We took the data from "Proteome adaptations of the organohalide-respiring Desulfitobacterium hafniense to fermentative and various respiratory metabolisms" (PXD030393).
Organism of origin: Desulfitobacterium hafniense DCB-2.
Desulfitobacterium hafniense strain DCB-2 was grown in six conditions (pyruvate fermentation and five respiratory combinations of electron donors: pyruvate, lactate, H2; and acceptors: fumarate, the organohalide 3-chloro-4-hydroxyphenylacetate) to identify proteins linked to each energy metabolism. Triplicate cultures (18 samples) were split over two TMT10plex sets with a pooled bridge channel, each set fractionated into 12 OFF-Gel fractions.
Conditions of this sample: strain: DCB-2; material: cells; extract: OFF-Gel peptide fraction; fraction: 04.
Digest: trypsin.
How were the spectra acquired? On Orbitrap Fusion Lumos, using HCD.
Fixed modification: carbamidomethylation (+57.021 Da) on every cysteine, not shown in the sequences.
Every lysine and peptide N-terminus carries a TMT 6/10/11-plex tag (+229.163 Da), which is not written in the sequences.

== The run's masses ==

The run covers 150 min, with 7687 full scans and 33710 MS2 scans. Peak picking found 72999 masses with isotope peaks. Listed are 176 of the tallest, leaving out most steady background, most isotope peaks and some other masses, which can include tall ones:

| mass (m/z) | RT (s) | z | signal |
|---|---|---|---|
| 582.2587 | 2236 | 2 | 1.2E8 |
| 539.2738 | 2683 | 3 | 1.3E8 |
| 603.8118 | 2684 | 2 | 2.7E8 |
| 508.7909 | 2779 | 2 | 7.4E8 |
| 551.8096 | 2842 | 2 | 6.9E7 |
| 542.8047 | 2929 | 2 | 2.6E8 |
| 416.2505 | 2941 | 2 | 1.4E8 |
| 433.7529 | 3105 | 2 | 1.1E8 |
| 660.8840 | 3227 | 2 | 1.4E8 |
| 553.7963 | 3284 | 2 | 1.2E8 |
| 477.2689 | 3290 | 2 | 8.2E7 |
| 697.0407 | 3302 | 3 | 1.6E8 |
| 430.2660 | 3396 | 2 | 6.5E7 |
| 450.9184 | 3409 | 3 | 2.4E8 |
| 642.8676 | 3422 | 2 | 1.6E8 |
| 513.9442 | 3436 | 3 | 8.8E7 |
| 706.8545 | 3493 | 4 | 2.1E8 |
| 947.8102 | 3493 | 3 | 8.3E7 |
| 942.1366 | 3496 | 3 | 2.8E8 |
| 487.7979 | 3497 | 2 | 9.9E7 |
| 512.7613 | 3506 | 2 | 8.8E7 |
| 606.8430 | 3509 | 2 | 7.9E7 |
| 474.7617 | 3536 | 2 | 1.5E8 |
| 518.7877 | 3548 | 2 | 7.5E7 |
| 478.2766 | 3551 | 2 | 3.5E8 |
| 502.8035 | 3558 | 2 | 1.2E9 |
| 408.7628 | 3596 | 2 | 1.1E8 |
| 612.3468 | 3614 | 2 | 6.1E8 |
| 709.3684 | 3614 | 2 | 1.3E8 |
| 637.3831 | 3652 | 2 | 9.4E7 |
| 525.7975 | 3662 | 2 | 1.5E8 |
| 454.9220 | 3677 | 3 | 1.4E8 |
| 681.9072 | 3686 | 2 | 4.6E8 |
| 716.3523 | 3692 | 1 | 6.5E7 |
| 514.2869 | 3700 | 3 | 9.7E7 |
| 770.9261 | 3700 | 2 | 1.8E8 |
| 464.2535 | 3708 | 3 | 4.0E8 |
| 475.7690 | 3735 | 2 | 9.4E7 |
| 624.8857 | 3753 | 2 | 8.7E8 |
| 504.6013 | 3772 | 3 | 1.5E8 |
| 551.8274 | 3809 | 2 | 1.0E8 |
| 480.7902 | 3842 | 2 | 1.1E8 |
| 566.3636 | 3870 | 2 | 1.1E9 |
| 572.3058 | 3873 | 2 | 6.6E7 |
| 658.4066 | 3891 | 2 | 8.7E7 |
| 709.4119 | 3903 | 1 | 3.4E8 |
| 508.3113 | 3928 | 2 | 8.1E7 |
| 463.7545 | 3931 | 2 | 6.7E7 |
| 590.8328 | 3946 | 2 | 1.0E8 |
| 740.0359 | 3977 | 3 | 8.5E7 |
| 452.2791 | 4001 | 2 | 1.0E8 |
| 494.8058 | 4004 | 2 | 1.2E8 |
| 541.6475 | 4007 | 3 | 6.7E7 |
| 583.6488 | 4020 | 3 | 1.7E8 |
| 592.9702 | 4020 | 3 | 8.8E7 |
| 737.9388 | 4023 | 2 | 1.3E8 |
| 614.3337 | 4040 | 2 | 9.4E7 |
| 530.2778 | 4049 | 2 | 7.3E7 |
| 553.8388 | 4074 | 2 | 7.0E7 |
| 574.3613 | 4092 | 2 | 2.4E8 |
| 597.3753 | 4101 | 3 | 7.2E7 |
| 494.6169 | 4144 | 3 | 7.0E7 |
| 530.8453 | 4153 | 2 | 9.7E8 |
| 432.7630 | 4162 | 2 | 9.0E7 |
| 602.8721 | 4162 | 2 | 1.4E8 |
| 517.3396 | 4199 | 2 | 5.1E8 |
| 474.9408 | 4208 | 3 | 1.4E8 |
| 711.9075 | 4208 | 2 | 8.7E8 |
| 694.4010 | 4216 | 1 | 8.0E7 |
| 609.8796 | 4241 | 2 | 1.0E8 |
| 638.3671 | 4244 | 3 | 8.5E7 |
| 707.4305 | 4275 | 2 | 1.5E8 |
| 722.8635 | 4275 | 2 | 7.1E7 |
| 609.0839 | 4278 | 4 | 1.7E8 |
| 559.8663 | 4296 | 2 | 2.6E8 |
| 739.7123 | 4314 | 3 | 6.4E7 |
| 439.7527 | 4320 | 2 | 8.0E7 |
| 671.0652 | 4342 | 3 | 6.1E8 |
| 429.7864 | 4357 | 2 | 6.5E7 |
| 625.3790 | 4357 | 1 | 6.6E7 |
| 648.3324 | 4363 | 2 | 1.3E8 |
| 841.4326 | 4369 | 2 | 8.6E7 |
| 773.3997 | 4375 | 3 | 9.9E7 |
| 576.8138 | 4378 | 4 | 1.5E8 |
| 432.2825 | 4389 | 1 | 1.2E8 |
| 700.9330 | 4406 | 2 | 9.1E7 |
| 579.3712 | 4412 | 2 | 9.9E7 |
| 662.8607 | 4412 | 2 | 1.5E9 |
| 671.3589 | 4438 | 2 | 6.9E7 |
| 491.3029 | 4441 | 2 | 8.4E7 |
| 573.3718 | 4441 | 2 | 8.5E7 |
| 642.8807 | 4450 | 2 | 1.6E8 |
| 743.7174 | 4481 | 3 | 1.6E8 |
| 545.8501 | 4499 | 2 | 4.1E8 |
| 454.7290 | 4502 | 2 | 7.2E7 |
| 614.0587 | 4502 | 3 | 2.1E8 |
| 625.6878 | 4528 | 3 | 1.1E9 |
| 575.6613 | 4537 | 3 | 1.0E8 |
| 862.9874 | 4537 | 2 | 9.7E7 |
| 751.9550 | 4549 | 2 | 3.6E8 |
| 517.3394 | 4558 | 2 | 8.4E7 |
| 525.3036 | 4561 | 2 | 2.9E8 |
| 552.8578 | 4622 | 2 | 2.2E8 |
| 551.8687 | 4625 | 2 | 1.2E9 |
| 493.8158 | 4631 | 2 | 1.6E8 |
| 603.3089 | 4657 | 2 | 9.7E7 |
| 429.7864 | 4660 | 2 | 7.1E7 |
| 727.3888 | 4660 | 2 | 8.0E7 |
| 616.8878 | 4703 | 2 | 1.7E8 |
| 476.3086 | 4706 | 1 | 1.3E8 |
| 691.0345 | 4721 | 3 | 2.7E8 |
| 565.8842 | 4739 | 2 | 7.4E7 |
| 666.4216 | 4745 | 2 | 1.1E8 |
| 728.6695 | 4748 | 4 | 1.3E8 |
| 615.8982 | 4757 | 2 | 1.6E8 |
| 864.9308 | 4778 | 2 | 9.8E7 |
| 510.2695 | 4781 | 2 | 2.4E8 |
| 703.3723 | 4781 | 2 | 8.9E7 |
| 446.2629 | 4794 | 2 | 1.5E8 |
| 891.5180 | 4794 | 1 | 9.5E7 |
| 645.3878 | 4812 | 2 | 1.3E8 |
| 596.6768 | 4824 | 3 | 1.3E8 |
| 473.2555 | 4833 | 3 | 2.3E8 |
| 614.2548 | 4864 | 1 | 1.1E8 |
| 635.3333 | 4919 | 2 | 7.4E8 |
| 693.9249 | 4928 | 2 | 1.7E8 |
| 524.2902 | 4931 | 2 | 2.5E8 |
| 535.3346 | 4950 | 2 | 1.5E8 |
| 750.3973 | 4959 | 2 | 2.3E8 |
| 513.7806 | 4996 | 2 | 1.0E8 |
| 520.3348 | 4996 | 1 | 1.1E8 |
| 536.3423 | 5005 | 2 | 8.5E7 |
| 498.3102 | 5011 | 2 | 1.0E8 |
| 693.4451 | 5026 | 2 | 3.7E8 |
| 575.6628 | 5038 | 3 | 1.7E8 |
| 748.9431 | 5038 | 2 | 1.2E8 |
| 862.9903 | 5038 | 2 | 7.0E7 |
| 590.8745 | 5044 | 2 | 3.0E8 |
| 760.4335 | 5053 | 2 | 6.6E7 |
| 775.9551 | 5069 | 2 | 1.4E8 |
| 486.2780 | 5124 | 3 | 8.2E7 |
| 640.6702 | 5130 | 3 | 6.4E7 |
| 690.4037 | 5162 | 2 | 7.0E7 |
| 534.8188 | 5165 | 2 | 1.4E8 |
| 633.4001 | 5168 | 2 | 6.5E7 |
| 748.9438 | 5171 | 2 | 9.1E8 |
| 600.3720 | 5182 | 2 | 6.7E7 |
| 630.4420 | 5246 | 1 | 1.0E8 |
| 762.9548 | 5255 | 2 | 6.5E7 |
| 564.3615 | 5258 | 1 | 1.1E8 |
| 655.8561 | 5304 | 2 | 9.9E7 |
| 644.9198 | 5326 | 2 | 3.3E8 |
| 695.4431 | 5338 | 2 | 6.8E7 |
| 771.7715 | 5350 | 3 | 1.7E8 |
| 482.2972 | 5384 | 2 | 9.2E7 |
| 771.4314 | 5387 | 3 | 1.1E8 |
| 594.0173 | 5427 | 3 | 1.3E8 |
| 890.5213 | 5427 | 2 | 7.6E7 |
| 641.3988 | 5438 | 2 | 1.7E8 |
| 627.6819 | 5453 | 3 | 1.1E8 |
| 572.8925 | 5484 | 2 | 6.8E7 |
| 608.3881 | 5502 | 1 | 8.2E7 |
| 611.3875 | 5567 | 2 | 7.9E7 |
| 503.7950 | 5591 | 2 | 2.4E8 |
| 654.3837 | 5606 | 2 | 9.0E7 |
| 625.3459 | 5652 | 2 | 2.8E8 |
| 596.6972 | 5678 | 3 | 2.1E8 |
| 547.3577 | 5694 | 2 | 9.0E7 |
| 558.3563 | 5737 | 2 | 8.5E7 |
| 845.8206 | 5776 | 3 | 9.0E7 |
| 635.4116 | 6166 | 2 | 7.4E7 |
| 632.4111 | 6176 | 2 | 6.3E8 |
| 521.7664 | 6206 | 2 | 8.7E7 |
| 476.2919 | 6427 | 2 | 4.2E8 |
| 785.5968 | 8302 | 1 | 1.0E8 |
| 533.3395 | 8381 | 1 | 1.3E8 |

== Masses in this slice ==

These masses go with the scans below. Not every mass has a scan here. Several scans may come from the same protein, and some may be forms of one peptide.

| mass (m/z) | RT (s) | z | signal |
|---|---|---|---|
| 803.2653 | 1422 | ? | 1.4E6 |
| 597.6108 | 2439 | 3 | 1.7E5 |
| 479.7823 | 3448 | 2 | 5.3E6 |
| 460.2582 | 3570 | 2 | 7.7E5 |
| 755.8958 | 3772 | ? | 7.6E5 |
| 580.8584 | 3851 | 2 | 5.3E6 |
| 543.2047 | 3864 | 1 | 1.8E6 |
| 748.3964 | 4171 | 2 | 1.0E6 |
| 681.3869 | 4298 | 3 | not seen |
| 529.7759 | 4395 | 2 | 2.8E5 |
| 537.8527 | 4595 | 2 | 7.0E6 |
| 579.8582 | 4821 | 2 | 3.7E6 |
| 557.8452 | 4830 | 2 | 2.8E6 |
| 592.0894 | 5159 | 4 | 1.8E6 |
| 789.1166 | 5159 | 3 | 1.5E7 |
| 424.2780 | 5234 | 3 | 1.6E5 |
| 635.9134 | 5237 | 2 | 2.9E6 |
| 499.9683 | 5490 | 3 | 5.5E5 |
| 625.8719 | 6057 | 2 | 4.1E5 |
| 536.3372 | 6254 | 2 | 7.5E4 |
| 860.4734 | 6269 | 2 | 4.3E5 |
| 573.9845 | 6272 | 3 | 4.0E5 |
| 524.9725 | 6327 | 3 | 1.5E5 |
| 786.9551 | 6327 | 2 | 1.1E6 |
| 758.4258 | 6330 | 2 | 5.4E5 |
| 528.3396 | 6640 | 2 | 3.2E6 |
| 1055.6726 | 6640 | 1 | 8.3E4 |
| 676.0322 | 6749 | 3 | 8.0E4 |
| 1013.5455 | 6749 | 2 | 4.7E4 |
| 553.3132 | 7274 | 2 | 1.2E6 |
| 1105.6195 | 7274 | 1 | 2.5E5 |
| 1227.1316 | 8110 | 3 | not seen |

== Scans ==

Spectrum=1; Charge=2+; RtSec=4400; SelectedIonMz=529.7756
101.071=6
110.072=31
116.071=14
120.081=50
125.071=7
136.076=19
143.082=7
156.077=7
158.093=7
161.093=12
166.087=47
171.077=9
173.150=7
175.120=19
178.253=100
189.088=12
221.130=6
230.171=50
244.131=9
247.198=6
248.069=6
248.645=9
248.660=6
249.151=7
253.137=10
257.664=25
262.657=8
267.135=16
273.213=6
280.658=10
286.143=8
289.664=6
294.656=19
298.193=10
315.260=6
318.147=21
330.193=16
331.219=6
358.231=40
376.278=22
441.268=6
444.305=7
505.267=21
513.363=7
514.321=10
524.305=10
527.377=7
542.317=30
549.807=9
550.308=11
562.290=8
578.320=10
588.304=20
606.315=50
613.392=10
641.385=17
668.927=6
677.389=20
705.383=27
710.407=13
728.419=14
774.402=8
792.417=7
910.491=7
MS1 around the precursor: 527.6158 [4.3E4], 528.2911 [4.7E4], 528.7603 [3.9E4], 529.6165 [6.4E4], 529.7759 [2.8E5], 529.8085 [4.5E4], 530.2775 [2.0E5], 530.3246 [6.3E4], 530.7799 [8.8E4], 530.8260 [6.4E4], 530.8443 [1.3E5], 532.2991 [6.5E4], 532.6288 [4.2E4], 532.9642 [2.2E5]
Suggested sequence: QM[Oxidation]TVSTF (secure)
From: Large ribosomal subunit protein uL2 (rplB, B8G1W9)
Explained peaks: y1 (166.087), y2 (267.135), b1 (358.231), b2 (505.267), b3 (606.315), b4 (705.383), b5 (792.417), b2-CH4SO (441.268), b3-CH4SO (542.317), b3-H2O (588.304), b4-CH4SO (641.385), b5-CH4SO (728.419), b5-H2O (774.402), a3 (578.320), a4 (677.389), Imm-Q (101.071), Imm-F (120.081), tag ion (230.171)

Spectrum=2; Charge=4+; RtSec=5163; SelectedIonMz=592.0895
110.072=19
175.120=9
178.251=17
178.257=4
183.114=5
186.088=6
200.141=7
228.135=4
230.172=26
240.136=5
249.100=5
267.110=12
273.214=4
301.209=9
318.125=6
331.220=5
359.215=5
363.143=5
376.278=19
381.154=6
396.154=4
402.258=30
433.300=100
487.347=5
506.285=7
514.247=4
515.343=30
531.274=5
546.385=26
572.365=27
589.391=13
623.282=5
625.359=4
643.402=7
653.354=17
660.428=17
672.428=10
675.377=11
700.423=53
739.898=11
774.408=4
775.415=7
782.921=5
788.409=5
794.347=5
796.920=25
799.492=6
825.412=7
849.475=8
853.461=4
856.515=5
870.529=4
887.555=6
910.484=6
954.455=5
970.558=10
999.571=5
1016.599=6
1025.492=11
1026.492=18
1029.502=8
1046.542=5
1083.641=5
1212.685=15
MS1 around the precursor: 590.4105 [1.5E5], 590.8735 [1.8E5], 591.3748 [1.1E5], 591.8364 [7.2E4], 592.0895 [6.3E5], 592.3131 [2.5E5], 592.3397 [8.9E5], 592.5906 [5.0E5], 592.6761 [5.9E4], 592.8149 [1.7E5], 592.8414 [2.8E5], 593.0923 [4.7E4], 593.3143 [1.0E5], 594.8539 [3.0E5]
Suggested sequence: ATIGQVGNLEHENINIGK (secure)
From: Large ribosomal subunit protein uL2 (rplB, B8G1W9)
Explained peaks: y1 (376.278), y2 (433.300), y3 (546.385), y4 (660.428), y6 (887.555), y7 (1016.599), b1 (301.209), b2 (402.258), b3 (515.343), b4 (572.365), b5 (700.423), b6 (799.492), b7 (856.515), b8 (970.558), b9 (1083.641), b10 (1212.685), b11 2+ (675.377), b12 2+ (739.898), b13 2+ (796.920), b14 2+ (853.461), b15 2+ (910.484), y4-NH3 (643.402), y6-NH3 (870.529), y7-NH3 (999.571), y12-NH3 2+ (775.415), b13-NH3 2+ (788.409), a1 (273.214), a3 (487.347), a5 (672.428), internal GQ (186.088), internal QV-CO (200.141), internal QV (228.135), internal EH-H2O (249.100), internal EH (267.110), internal HEN-H2O (363.143), internal HEN (381.154), internal EHE (396.154), Imm-H (110.072), tag ion (230.172)

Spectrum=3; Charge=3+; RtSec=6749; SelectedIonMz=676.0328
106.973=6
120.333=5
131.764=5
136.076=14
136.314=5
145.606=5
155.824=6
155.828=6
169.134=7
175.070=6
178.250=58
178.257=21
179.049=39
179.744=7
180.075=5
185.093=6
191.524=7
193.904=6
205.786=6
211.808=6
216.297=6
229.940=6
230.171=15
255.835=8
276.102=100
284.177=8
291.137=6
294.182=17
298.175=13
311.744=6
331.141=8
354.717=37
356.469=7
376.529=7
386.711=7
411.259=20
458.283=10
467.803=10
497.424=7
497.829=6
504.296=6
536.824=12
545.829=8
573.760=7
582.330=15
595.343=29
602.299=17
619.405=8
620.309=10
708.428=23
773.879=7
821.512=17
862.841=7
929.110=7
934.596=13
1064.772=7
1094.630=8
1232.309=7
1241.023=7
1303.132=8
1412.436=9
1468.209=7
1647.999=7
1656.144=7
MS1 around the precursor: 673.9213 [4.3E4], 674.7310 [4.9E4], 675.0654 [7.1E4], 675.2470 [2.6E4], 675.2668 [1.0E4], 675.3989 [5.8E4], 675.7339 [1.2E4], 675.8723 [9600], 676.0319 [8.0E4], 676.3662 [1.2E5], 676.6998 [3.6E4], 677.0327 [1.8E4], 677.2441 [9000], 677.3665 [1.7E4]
Suggested sequence: EVHLLICSPPVLYPC (secure)
From: Amidophosphoribosyltransferase (purF, B8FP02)
Explained peaks: y1 (179.049), y2 (276.102), b2 (458.283), b3 (595.343), b3 2+ (298.175), b4 (708.428), b4 2+ (354.717), b5 (821.512), b5 2+ (411.259), b6 (934.596), b6 2+ (467.803), b7 (1094.630), b8-H2O 2+ (582.330), internal SP (185.093), internal PPV (294.182), Imm-Y (136.076), tag ion (230.171)

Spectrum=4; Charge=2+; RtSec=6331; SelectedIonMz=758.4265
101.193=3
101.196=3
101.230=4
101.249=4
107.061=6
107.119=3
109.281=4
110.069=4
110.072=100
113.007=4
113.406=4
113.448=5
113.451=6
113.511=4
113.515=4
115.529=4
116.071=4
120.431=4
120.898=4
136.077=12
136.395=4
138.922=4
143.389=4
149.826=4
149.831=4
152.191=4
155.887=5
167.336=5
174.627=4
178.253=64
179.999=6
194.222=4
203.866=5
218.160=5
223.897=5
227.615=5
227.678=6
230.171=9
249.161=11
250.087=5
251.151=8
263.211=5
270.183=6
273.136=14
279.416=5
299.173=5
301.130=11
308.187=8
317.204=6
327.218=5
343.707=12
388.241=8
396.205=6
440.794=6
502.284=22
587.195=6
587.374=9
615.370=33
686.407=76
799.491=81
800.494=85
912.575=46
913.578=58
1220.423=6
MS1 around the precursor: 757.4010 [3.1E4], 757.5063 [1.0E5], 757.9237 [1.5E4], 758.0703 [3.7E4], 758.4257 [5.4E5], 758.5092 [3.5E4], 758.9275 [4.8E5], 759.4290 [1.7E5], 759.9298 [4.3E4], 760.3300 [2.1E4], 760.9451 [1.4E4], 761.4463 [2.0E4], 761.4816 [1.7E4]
Suggested sequence: SANIALLHYLDG (secure)
From: Large ribosomal subunit protein uL2 (rplB, B8G1W9)
Explained peaks: b1 (317.204), b2 (388.241), b3 (502.284), b4 (615.370), b5 (686.407), b6 (799.491), b7 (912.575), a4 (587.374), internal LH (251.151), internal HY-CO (273.136), internal ANI (299.173), internal HY (301.130), Imm-H (110.072), Imm-Y (136.077), tag ion (230.171)

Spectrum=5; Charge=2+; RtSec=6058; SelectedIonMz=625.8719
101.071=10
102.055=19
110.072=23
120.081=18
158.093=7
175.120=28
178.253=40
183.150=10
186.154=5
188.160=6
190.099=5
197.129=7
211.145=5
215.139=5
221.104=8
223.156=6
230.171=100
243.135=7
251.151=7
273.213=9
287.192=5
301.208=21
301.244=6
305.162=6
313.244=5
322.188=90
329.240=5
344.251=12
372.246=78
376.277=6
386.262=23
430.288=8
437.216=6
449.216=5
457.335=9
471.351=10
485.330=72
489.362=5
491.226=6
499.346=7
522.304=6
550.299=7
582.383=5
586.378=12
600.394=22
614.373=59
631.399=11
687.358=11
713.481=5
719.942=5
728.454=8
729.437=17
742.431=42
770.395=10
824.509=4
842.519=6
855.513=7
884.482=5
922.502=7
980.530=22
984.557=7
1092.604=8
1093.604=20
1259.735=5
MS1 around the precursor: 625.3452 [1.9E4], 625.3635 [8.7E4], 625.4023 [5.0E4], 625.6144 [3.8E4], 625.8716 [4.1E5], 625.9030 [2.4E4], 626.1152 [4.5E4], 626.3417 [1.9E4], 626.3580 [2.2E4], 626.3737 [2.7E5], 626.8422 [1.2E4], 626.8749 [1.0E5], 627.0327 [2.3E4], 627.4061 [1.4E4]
Suggested sequence: VTVAELFSR (probable)
From: Major facilitator superfamily MFS_1 (Dhaf_1482, B8FP09)
Explained peaks: y1 (175.120), y4 (522.304), y8 (922.502), b1 (329.240), b2 (430.288), b4 (600.394), b5 (729.437), b6 (842.519), y1-NH3 (158.093), b4-H2O (582.383), b6-H2O (824.509), a1 (301.244), Imm-E (102.055), Imm-F (120.081), tag ion (230.171)
Likely interfering peptide: AALEQLELKPIM[Oxidation]HLDFR (4+, m/z 625.36): y2 (322.188), b2 (372.246), y3 (437.216), b3 (485.330), y4 (550.299), b4 (614.373), y5 (687.358), b5 (742.431), b6 (855.513), b7 (984.557)

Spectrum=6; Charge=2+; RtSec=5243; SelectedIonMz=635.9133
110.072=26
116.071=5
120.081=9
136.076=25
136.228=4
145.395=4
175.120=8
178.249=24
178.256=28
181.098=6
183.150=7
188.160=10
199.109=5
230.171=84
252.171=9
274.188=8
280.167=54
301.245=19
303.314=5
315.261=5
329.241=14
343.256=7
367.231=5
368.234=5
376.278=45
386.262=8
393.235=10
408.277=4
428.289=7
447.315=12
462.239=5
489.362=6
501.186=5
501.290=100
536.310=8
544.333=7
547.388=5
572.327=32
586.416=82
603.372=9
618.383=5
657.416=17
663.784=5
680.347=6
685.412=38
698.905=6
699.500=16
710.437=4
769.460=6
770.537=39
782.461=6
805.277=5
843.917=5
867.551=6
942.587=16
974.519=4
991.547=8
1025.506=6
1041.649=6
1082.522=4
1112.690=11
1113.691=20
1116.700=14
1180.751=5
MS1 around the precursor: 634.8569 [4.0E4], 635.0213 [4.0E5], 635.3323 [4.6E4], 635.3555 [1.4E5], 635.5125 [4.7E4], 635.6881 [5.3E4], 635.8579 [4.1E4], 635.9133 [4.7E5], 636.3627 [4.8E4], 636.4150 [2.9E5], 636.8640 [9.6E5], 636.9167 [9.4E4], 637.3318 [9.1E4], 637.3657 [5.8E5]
Suggested sequence: VGN[Deamidated]ALPIK (secure)
From: Large ribosomal subunit protein uL2 (rplB, B8G1W9)
Explained peaks: y1 (376.278), y2 (489.362), y3 (586.416), y4 (699.500), y5 (770.537), y7 (942.587), b1 (329.241), b2 (386.262), b3 (501.290), b4 (572.327), b5 (685.412), b6 (782.461), a1 (301.245), a4 (544.333), a5 (657.416), tag ion (230.171)

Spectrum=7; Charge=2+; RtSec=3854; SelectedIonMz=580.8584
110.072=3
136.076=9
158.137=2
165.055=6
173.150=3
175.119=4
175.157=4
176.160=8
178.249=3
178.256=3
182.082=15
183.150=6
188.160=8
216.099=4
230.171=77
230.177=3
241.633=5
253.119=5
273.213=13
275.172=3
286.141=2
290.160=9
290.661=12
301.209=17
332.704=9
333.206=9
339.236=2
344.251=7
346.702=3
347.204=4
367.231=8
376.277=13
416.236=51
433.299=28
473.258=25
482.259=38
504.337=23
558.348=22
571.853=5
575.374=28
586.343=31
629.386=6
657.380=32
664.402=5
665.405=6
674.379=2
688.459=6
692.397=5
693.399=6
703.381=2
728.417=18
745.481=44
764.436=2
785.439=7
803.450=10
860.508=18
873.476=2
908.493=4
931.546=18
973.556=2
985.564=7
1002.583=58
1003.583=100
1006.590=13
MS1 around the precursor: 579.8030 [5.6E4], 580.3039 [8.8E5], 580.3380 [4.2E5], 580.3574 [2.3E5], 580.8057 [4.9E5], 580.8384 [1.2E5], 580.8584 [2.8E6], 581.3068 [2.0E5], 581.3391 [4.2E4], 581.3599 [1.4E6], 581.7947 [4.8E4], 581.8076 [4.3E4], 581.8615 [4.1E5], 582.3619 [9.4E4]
Suggested sequence: ADGLAAGK (secure)
From: Phosphoribosylamine--glycine ligase (purD, B8FP07)
Explained peaks: y1 (376.277), y2 (433.299), y3 (504.337), y4 (575.374), y5 (688.459), y6 (745.481), y7 (860.508), b1 (301.209), b2 (416.236), b3 (473.258), b4 (586.343), b5 (657.380), b6 (728.417), b7 (785.439), y4-NH3 (558.348), a1 (273.213), a5 (629.386), prec-H2O 2+ (571.853), internal DGL (286.141), tag ion (230.171)

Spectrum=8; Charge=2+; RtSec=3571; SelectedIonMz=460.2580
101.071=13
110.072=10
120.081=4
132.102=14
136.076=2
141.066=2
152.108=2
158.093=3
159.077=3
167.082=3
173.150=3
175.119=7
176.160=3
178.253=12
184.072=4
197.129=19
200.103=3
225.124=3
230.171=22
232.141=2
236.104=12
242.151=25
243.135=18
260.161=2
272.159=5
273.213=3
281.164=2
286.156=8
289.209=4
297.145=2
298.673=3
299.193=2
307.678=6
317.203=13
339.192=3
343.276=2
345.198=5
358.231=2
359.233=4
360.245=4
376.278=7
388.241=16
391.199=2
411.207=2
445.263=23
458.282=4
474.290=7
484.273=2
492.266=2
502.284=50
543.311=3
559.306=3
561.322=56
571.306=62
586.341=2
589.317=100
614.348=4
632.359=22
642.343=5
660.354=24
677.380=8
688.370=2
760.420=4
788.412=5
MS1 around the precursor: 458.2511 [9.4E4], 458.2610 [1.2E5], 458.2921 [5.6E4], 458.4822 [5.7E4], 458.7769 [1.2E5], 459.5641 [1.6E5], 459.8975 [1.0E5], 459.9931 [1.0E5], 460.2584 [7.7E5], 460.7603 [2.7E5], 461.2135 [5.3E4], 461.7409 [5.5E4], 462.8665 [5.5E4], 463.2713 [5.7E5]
Suggested sequence: SAGGSAQL (secure)
From: Large ribosomal subunit protein uL2 (rplB, B8G1W9)
Explained peaks: y1 (132.102), y2 (260.161), b1 (317.203), b2 (388.241), b3 (445.263), b4 (502.284), b5 (589.317), b6 (660.354), b7 (788.412), y2-H2O (242.151), y2-NH3 (243.135), b4-H2O (484.273), b5-H2O (571.306), b6-H2O (642.343), a1 (289.209), a2 (360.245), a4 (474.290), a5 (561.322), a6 (632.359), a7 (760.420), internal SA-H2O (141.066), internal SA (159.077), internal AQ (200.103), Imm-Q (101.071), tag ion (230.171)

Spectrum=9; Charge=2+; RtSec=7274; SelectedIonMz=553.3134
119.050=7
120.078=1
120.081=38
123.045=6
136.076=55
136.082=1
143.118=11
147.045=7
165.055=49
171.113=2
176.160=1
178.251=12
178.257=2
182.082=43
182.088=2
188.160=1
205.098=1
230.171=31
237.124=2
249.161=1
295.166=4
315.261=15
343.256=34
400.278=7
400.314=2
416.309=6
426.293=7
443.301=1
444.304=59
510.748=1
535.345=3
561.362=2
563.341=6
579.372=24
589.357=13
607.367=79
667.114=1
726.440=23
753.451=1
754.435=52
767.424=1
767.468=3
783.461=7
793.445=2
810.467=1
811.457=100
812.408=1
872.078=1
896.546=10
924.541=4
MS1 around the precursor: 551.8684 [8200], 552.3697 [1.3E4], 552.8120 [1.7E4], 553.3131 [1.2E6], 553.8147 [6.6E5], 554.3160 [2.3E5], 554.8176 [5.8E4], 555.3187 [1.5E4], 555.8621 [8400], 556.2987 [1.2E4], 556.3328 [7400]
Suggested sequence: LTYFGLY (secure)
From: Amidophosphoribosyltransferase (purF, B8FP02)
Explained peaks: y1 (182.082), y2 (295.166), b1 (343.256), b2 (444.304), b3 (607.367), b4 (754.435), b5 (811.457), b6 (924.541), b2-H2O (426.293), b3-H2O (589.357), b5-H2O (793.445), a1 (315.261), a2 (416.309), a3 (579.372), a4 (726.440), a5 (783.461), a6 (896.546), internal GL-CO (143.118), internal GL (171.113), internal FG (205.098), Imm-F (120.081), Imm-Y (136.076), tag ion (230.171)

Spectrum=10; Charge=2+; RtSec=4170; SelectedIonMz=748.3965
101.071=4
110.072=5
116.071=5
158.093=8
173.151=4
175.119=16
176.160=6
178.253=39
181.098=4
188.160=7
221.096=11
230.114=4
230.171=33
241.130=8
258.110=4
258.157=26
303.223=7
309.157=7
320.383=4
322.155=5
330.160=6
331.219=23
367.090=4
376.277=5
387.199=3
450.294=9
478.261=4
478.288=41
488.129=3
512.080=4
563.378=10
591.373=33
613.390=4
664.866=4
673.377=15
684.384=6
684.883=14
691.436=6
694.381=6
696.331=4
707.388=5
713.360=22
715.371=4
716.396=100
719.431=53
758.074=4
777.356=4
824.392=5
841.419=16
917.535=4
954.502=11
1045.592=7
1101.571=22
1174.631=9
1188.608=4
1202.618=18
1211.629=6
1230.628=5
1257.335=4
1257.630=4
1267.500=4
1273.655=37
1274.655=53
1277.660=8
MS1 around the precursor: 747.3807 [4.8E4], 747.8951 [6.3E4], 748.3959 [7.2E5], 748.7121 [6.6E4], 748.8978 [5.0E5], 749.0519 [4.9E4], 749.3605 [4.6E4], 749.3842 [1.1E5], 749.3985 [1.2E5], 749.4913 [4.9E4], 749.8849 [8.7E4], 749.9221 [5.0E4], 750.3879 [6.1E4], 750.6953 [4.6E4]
Suggested sequence: TFIQPTQEM[Oxidation]R (secure)
From: Amidophosphoribosyltransferase (purF, B8FP02)
Explained peaks: y1 (175.119), y2 (322.155), y6 (777.356), b1 (331.219), b2 (478.288), b3 (591.373), b4 (719.431), b6 (917.535), b7 (1045.592), b8 (1174.631), y1-NH3 (158.093), y2-CH4SO (258.157), y3-CH4SO (387.199), y6-CH4SO (713.360), y7-CH4SO (841.419), y8-CH4SO (954.502), y9-CH4SO (1101.571), a1 (303.223), a2 (450.294), a3 (563.378), a4 (691.436), prec-CH4SO 2+ (716.396), Imm-Q (101.071), tag ion (230.171)

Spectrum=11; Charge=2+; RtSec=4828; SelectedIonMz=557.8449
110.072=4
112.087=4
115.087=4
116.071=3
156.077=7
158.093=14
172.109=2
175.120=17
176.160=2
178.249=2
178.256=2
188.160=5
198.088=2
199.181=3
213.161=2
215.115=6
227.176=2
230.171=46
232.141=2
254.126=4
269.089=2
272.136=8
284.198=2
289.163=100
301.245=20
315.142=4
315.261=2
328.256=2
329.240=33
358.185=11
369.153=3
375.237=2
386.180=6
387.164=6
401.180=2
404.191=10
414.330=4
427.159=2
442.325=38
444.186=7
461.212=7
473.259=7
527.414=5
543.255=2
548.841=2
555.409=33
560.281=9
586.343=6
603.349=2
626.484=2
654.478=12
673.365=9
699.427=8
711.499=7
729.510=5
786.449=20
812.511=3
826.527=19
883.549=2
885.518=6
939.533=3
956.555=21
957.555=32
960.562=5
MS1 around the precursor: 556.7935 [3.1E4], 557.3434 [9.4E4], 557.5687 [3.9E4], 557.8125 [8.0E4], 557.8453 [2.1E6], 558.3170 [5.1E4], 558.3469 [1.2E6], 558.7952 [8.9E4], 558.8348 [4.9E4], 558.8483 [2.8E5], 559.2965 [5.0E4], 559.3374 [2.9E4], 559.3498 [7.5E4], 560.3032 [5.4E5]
Suggested sequence: VLIVGN[Deamidated]GGR (secure)
From: Phosphoribosylamine--glycine ligase (purD, B8FP07)
Explained peaks: y1 (175.120), y2 (232.141), y3 (289.163), y4 (404.191), y5 (461.212), y6 (560.281), y7 (673.365), y8 (786.449), b1 (329.240), b2 (442.325), b3 (555.409), b4 (654.478), b5 (711.499), b6 (826.527), b7 (883.549), y1-NH3 (158.093), y2-NH3 (215.115), y3-NH3 (272.136), y4-H2O (386.180), y4-NH3 (387.164), y5-NH3 (444.186), y6-NH3 (543.255), a1 (301.245), a2 (414.330), a3 (527.414), a4 (626.484), prec-H2O 2+ (548.841), internal LI-CO (199.181), internal IV (213.161), internal LI (227.176), Imm-R-NH3 (112.087), tag ion (230.171)

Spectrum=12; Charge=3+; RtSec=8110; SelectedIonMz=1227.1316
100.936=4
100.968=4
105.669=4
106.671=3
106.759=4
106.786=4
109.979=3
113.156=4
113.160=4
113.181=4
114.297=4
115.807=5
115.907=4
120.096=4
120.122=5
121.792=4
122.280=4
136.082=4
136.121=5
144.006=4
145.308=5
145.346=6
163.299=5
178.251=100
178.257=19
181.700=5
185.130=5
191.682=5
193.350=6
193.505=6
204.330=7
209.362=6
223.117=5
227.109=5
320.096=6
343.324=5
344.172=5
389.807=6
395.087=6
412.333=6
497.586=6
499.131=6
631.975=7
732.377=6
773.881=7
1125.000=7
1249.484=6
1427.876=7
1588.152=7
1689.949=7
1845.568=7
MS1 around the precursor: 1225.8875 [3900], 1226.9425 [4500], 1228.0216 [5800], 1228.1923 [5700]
Suggested sequence: unidentified

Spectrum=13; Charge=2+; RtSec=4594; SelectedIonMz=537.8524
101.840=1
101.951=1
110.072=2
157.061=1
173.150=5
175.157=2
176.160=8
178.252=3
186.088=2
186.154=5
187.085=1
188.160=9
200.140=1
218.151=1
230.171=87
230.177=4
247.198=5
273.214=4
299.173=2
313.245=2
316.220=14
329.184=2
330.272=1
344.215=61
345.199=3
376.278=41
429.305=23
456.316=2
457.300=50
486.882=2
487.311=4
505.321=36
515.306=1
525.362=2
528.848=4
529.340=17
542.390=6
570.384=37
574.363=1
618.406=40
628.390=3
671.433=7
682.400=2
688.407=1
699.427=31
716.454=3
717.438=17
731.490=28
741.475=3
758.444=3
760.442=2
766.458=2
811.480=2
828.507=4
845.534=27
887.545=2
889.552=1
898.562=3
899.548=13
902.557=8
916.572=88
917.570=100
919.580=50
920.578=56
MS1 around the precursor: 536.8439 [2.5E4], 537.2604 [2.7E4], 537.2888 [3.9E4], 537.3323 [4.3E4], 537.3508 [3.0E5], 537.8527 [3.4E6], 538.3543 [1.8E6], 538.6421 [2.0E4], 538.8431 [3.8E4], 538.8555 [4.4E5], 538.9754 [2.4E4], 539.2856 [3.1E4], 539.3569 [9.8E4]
Suggested sequence: unassigned

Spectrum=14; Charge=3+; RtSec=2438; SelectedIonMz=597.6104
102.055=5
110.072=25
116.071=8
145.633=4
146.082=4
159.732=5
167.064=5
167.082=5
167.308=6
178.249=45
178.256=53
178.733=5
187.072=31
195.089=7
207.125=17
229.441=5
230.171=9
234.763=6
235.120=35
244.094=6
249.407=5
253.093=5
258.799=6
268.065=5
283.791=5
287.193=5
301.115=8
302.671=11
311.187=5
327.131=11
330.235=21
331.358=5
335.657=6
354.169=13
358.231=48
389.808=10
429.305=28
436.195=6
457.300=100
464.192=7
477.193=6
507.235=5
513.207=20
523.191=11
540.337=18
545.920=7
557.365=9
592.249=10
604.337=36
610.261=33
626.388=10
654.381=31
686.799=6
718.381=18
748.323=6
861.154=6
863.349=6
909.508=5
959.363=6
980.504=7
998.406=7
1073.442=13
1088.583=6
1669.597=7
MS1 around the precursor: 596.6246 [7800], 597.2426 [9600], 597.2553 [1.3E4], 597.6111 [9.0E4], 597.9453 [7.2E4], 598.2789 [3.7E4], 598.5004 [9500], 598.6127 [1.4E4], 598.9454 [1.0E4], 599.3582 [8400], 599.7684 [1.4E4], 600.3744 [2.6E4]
Suggested sequence: GAVM[Oxidation]NPNDHPHGGGEG (probable)
From: Large ribosomal subunit protein uL2 (rplB, B8G1W9)
Explained peaks: y6 (513.207), y7 (610.261), y11 (1073.442), b1 (287.193), b2 (358.231), b3 (457.300), b4 (604.337), b5 (718.381), y2-H2O (187.072), y3-H2O (244.094), y4-H2O (301.115), y7-H2O (592.249), y10-NH3 (959.363), b4-CH4SO (540.337), b5-CH4SO (654.381), b8-CH4SO (980.504), a2 (330.235), a3 (429.305), internal HG (195.089), internal HP-CO (207.125), internal HP (235.120), internal DH (253.093), internal PND (327.131), internal PNDH (464.192), Imm-E (102.055), Imm-H (110.072), tag ion (230.171)

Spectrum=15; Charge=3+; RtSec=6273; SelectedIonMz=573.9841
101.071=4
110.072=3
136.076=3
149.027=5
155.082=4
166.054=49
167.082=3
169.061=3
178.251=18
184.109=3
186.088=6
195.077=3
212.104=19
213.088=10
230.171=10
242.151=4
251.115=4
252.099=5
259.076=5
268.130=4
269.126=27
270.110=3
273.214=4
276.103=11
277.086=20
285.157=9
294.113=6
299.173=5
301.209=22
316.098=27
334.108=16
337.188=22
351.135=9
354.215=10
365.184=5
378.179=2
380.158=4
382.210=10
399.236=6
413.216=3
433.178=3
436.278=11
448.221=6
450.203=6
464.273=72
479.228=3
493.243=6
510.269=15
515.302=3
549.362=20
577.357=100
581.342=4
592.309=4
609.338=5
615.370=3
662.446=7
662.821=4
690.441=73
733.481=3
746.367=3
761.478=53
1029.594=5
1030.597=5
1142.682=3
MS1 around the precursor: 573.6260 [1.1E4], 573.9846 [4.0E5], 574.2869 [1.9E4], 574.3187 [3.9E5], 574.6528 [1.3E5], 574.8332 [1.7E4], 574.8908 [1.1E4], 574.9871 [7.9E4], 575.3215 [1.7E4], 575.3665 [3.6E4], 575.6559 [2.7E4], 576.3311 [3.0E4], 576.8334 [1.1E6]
Suggested sequence: AYILAPNGLQVGQM[Oxidation] (secure)
From: Large ribosomal subunit protein uL2 (rplB, B8G1W9)
Explained peaks: y1 (166.054), y2 (294.113), y3 (351.135), y4 (450.203), b1 (301.209), b2 (464.273), b3 (577.357), b4 (690.441), b5 (761.478), b8 (1029.594), b9 (1142.682), y2-H2O (276.103), y2-NH3 (277.086), y3-NH3 (334.108), y4-NH3 (433.178), a1 (273.214), a2 (436.278), a3 (549.362), a4 (662.446), a5 (733.481), internal PN-CO (184.109), internal GQ (186.088), internal PN (212.104), internal LQ (242.151), internal PNG (269.126), internal NGL (285.157), internal GLQ (299.173), internal PNGL (382.210), internal NGLQ (413.216), internal PNGLQ (510.269), internal PNGLQV (609.338), Imm-Q (101.071), Imm-Y (136.076), tag ion (230.171), b8 M+1 (1030.597)

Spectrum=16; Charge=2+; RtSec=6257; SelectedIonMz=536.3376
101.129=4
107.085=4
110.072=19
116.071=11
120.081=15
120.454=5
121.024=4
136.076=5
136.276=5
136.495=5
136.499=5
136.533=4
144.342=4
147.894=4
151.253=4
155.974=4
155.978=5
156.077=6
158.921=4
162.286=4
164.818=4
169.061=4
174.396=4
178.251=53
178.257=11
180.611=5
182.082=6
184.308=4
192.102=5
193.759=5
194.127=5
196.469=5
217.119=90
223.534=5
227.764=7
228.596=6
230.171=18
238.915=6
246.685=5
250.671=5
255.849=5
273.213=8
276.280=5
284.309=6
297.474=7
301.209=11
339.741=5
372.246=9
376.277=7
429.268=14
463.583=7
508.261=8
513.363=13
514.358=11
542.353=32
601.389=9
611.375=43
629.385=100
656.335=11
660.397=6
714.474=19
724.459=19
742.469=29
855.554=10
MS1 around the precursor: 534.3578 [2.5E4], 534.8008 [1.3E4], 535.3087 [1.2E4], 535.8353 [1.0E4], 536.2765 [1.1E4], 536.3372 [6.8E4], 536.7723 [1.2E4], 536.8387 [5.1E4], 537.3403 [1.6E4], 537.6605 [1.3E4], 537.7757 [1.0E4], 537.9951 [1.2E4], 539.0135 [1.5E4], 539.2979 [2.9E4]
Suggested sequence: AAGLSIIPT (secure)
From: Glyceraldehyde-3-phosphate dehydrogenase (Dhaf_2781, B8FX86)
Explained peaks: y2 (217.119), b1 (301.209), b2 (372.246), b3 (429.268), b4 (542.353), b5 (629.385), b6 (742.469), b7 (855.554), b5-H2O (611.375), b6-H2O (724.459), a1 (273.213), a4 (514.358), a5 (601.389), a6 (714.474), tag ion (230.171)

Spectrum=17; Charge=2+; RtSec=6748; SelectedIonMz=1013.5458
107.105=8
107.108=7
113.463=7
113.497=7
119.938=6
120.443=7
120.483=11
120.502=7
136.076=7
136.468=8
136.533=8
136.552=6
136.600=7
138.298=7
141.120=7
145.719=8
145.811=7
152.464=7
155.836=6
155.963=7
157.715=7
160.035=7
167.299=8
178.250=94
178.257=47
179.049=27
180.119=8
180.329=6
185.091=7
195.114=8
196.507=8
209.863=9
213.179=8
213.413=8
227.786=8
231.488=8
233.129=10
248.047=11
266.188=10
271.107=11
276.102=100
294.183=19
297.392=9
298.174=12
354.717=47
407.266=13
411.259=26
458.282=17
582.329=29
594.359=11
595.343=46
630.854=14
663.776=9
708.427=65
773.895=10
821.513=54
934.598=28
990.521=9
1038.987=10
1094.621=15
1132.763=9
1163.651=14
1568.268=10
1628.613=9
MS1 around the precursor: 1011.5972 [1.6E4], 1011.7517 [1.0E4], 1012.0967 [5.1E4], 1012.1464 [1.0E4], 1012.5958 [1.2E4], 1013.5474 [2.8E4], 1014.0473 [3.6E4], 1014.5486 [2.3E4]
The same neutral mass as scan 3, at another charge and at about the same time. The peaks in common include that scan's b2, b3, b4, b5, b6, b7, y1 and y2.
Suggested sequence: EVHLLICSPPVLYPC (secure)
From: Amidophosphoribosyltransferase (purF, B8FP02)
Explained peaks: y1 (179.049), y2 (276.102), b2 (458.282), b3 (595.343), b4 (708.427), b5 (821.513), b6 (934.598), b7 (1094.621), b8-H2O (1163.651), b8-H2O 2+ (582.329), b9-H2O 2+ (630.854), internal PPV (294.183), internal PPVL (407.266), Imm-Y (136.076)

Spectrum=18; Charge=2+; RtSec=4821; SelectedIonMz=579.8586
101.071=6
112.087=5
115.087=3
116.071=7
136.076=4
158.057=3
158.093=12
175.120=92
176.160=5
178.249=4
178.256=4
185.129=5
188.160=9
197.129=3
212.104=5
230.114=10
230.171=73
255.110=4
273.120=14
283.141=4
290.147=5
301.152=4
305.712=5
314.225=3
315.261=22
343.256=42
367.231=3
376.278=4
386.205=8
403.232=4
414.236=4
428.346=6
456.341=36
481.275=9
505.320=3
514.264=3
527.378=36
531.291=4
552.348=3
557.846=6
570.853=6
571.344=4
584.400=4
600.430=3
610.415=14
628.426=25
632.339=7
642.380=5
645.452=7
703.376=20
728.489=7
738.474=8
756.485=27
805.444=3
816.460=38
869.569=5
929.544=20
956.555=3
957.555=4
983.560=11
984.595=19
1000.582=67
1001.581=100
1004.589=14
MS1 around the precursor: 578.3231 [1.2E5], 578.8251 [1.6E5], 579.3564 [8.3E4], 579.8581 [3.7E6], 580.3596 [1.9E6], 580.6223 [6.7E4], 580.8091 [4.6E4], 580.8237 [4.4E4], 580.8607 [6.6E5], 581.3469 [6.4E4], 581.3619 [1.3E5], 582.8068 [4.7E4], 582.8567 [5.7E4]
Suggested sequence: LIATQLDR (secure)
From: Amidophosphoribosyltransferase (purF, B8FP02)
Explained peaks: y1 (175.120), y2 (290.147), y3 (403.232), y4 (531.291), y5 (632.339), y6 (703.376), y7 (816.460), b1 (343.256), b2 (456.341), b3 (527.378), b4 (628.426), b5 (756.485), b6 (869.569), b7 (984.595), y1-NH3 (158.093), y2-NH3 (273.120), y3-NH3 (386.205), y4-NH3 (514.264), b4-H2O (610.415), b5-H2O (738.474), a1 (315.261), a2 (428.346), a4 (600.430), a5 (728.489), prec-H2O 2+ (570.853), prec-NH3 2+ (571.344), internal IA (185.129), internal TQ-H2O (212.104), internal TQ (230.114), internal ATQ-H2O (283.141), internal ATQ (301.152), internal IATQ (414.236), Imm-Q (101.071), Imm-R-NH3 (112.087), tag ion (230.171)

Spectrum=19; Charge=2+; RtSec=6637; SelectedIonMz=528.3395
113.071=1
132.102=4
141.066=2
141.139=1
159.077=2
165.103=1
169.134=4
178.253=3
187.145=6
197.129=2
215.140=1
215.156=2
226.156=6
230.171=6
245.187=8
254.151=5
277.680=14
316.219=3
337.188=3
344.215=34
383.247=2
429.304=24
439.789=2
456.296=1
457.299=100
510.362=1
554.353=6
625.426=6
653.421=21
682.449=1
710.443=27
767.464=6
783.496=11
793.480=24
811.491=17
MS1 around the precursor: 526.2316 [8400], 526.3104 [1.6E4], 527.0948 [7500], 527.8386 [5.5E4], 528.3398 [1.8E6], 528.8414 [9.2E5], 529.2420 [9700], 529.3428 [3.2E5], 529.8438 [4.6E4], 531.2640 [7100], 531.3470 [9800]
Suggested sequence: NIPVGTLL (secure)
From: Large ribosomal subunit protein uL2 (rplB, B8G1W9)
Explained peaks: y1 (132.102), y2 (245.187), b1 (344.215), b2 (457.299), b3 (554.353), b4 (653.421), b5 (710.443), b6 (811.491), b6-H2O (793.480), a1 (316.219), a2 (429.304), a4 (625.426), a5 (682.449), a6 (783.496), internal GT-H2O (141.066), internal GT (159.077), internal PV-CO (169.134), internal TL-CO (187.145), internal PV (197.129), internal TL (215.140), internal PVG (254.151), tag ion (230.171)

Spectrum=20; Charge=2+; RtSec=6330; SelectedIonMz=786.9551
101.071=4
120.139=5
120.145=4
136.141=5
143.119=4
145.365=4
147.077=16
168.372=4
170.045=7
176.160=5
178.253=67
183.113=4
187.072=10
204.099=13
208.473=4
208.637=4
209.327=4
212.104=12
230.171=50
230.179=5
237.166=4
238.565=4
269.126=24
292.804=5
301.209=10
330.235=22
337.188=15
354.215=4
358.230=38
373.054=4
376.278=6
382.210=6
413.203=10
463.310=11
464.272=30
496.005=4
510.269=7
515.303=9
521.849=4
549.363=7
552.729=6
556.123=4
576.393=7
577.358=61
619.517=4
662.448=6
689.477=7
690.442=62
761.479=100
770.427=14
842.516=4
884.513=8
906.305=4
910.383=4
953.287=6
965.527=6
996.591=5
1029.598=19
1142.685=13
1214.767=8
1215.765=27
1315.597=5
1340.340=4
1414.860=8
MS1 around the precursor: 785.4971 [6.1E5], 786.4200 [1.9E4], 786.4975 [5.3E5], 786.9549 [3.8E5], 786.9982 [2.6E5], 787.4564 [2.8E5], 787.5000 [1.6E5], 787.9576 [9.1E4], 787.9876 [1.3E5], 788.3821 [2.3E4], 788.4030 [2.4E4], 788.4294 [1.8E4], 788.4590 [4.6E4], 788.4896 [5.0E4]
Compared with scan 15, the neutral mass is about 147.03 Da lighter. The peaks in common include that scan's b1, b2, b3, b4, b5, b8 and b9. Shifted by that mass: scan 15's y2 to 147.077 (y1 here), y3 to 204.099 (y2 here).
Suggested sequence: AYILAPNGLQVGQ (secure)
From: Large ribosomal subunit protein uL2 (rplB, B8G1W9)
Explained peaks: y1 (147.077), y2 (204.099), b1 (301.209), b2 (464.272), b3 (577.358), b4 (690.442), b5 (761.479), b8 (1029.598), b9 (1142.685), y2-NH3 (187.072), a3 (549.363), a4 (662.448), internal PN (212.104), internal PNG (269.126), internal PNGL (382.210), internal PNGLQ (510.269), Imm-Q (101.071), tag ion (230.171)

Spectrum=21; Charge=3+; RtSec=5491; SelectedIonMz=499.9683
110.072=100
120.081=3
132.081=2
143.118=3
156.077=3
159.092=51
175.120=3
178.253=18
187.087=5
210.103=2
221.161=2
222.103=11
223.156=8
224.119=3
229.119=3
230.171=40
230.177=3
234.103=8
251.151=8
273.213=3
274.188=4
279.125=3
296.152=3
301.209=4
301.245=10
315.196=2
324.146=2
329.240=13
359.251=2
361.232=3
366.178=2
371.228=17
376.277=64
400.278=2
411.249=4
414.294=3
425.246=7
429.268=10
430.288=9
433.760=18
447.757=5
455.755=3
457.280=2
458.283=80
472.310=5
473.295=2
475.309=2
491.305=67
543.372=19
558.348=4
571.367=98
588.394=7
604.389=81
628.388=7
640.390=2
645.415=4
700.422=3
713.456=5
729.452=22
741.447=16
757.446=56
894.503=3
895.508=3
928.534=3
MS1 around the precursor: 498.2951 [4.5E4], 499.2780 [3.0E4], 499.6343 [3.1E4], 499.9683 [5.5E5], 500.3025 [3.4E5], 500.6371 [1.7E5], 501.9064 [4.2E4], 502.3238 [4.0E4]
Suggested sequence: VELWHLDK (secure)
From: Histone deacetylase superfamily (Dhaf_2733, B8FWE7)
Explained peaks: y1 (376.277), y2 (491.305), y3 (604.389), y4 (741.447), y4 2+ (371.228), b1 (329.240), b2 (458.283), b3 (571.367), b4 (757.446), b5 (894.503), b5 2+ (447.757), y1-NH3 (359.251), y2-H2O (473.295), y5-NH3 2+ (455.755), a1 (301.245), a2 (430.288), a3 (543.372), a4 (729.452), internal HL-CO (223.156), internal LD (229.119), internal HL (251.151), internal WH-CO (296.152), internal WH (324.146), internal HLD (366.178), Imm-H (110.072), Imm-W (159.092), tag ion (230.171), b5 M+1 (895.508)

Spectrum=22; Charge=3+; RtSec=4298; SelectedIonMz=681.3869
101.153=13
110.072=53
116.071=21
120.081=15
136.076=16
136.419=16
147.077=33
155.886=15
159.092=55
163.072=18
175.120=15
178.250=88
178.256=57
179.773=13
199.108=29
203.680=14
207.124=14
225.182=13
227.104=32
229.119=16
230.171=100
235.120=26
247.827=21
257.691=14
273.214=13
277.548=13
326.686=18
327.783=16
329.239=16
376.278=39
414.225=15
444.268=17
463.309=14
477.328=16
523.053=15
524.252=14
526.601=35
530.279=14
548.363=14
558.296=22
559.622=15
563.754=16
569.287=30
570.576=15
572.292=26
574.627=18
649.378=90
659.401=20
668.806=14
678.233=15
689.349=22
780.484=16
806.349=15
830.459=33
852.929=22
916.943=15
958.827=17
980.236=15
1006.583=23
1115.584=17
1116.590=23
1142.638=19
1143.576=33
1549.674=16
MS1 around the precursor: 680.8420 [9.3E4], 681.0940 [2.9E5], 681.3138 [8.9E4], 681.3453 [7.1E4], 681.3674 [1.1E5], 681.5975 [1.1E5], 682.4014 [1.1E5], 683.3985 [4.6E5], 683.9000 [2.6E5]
Suggested sequence: no confident match

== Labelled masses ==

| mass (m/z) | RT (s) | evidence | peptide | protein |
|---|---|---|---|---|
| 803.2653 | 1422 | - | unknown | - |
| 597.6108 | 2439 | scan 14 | GAVM[Oxidation]NPNDHPHGGGEG | rplB |
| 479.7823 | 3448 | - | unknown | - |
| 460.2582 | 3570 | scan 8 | SAGGSAQL | rplB |
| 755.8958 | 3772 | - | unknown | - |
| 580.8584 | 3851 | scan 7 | ADGLAAGK | purD |
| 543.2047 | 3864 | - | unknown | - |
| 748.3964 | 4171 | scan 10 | TFIQPTQEM[Oxidation]R | purF |
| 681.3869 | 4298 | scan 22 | unknown | - |
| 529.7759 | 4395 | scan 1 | QM[Oxidation]TVSTF | rplB |
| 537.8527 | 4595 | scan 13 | unknown | - |
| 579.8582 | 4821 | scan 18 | LIATQLDR | purF |
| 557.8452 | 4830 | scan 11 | VLIVGN[Deamidated]GGR | purD |
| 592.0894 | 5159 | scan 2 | ATIGQVGNLEHENINIGK | rplB |
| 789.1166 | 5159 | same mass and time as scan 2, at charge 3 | ATIGQVGNLEHENINIGK | rplB |
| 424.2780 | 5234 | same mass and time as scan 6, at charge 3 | VGN[Deamidated]ALPIK | rplB |
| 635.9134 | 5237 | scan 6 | VGN[Deamidated]ALPIK | rplB |
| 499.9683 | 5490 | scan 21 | VELWHLDK | Histone deacetylase superfamily (B8FWE7) |
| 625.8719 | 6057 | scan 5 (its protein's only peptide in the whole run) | VTVAELFSR | Major facilitator superfamily MFS_1 (B8FP09) (rests on one peptide) |
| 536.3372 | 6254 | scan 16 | AAGLSIIPT | Glyceraldehyde-3-phosphate dehydrogenase (B8FX86) |
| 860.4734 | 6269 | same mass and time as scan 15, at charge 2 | AYILAPNGLQVGQM[Oxidation] | rplB |
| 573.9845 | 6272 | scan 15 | AYILAPNGLQVGQM[Oxidation] | rplB |
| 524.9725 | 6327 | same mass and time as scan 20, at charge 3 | AYILAPNGLQVGQ | rplB |
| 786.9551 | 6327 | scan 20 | AYILAPNGLQVGQ | rplB |
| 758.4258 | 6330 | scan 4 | SANIALLHYLDG | rplB |
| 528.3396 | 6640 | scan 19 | NIPVGTLL | rplB |
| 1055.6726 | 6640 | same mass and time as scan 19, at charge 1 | NIPVGTLL | rplB |
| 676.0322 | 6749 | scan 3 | EVHLLICSPPVLYPC | purF |
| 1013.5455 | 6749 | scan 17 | EVHLLICSPPVLYPC | purF |
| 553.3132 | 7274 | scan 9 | LTYFGLY | purF |
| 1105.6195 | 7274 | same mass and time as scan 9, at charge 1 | LTYFGLY | purF |
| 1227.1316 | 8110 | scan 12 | unknown | - |

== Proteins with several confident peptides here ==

- Scans 1, 2, 4, 6, 8, 14, 15, 19 and 20: 9 peptides of Large ribosomal subunit protein uL2 (rplB, B8G1W9). These scans cover residues 15-21, 88-99, 102-115, 126-141, 157-164, 190-207 and 222-237 of its 276 residues.
- Scans 3, 9, 10, 17 and 18: 4 peptides of Amidophosphoribosyltransferase (purF, B8FP02). These scans cover residues 28-34, 326-335, 382-396 and 408-415 of its 472 residues.
- Scans 7 and 11: 2 peptides of Phosphoribosylamine--glycine ligase (purD, B8FP07). These scans cover residues 5-13 and 144-151 of its 419 residues.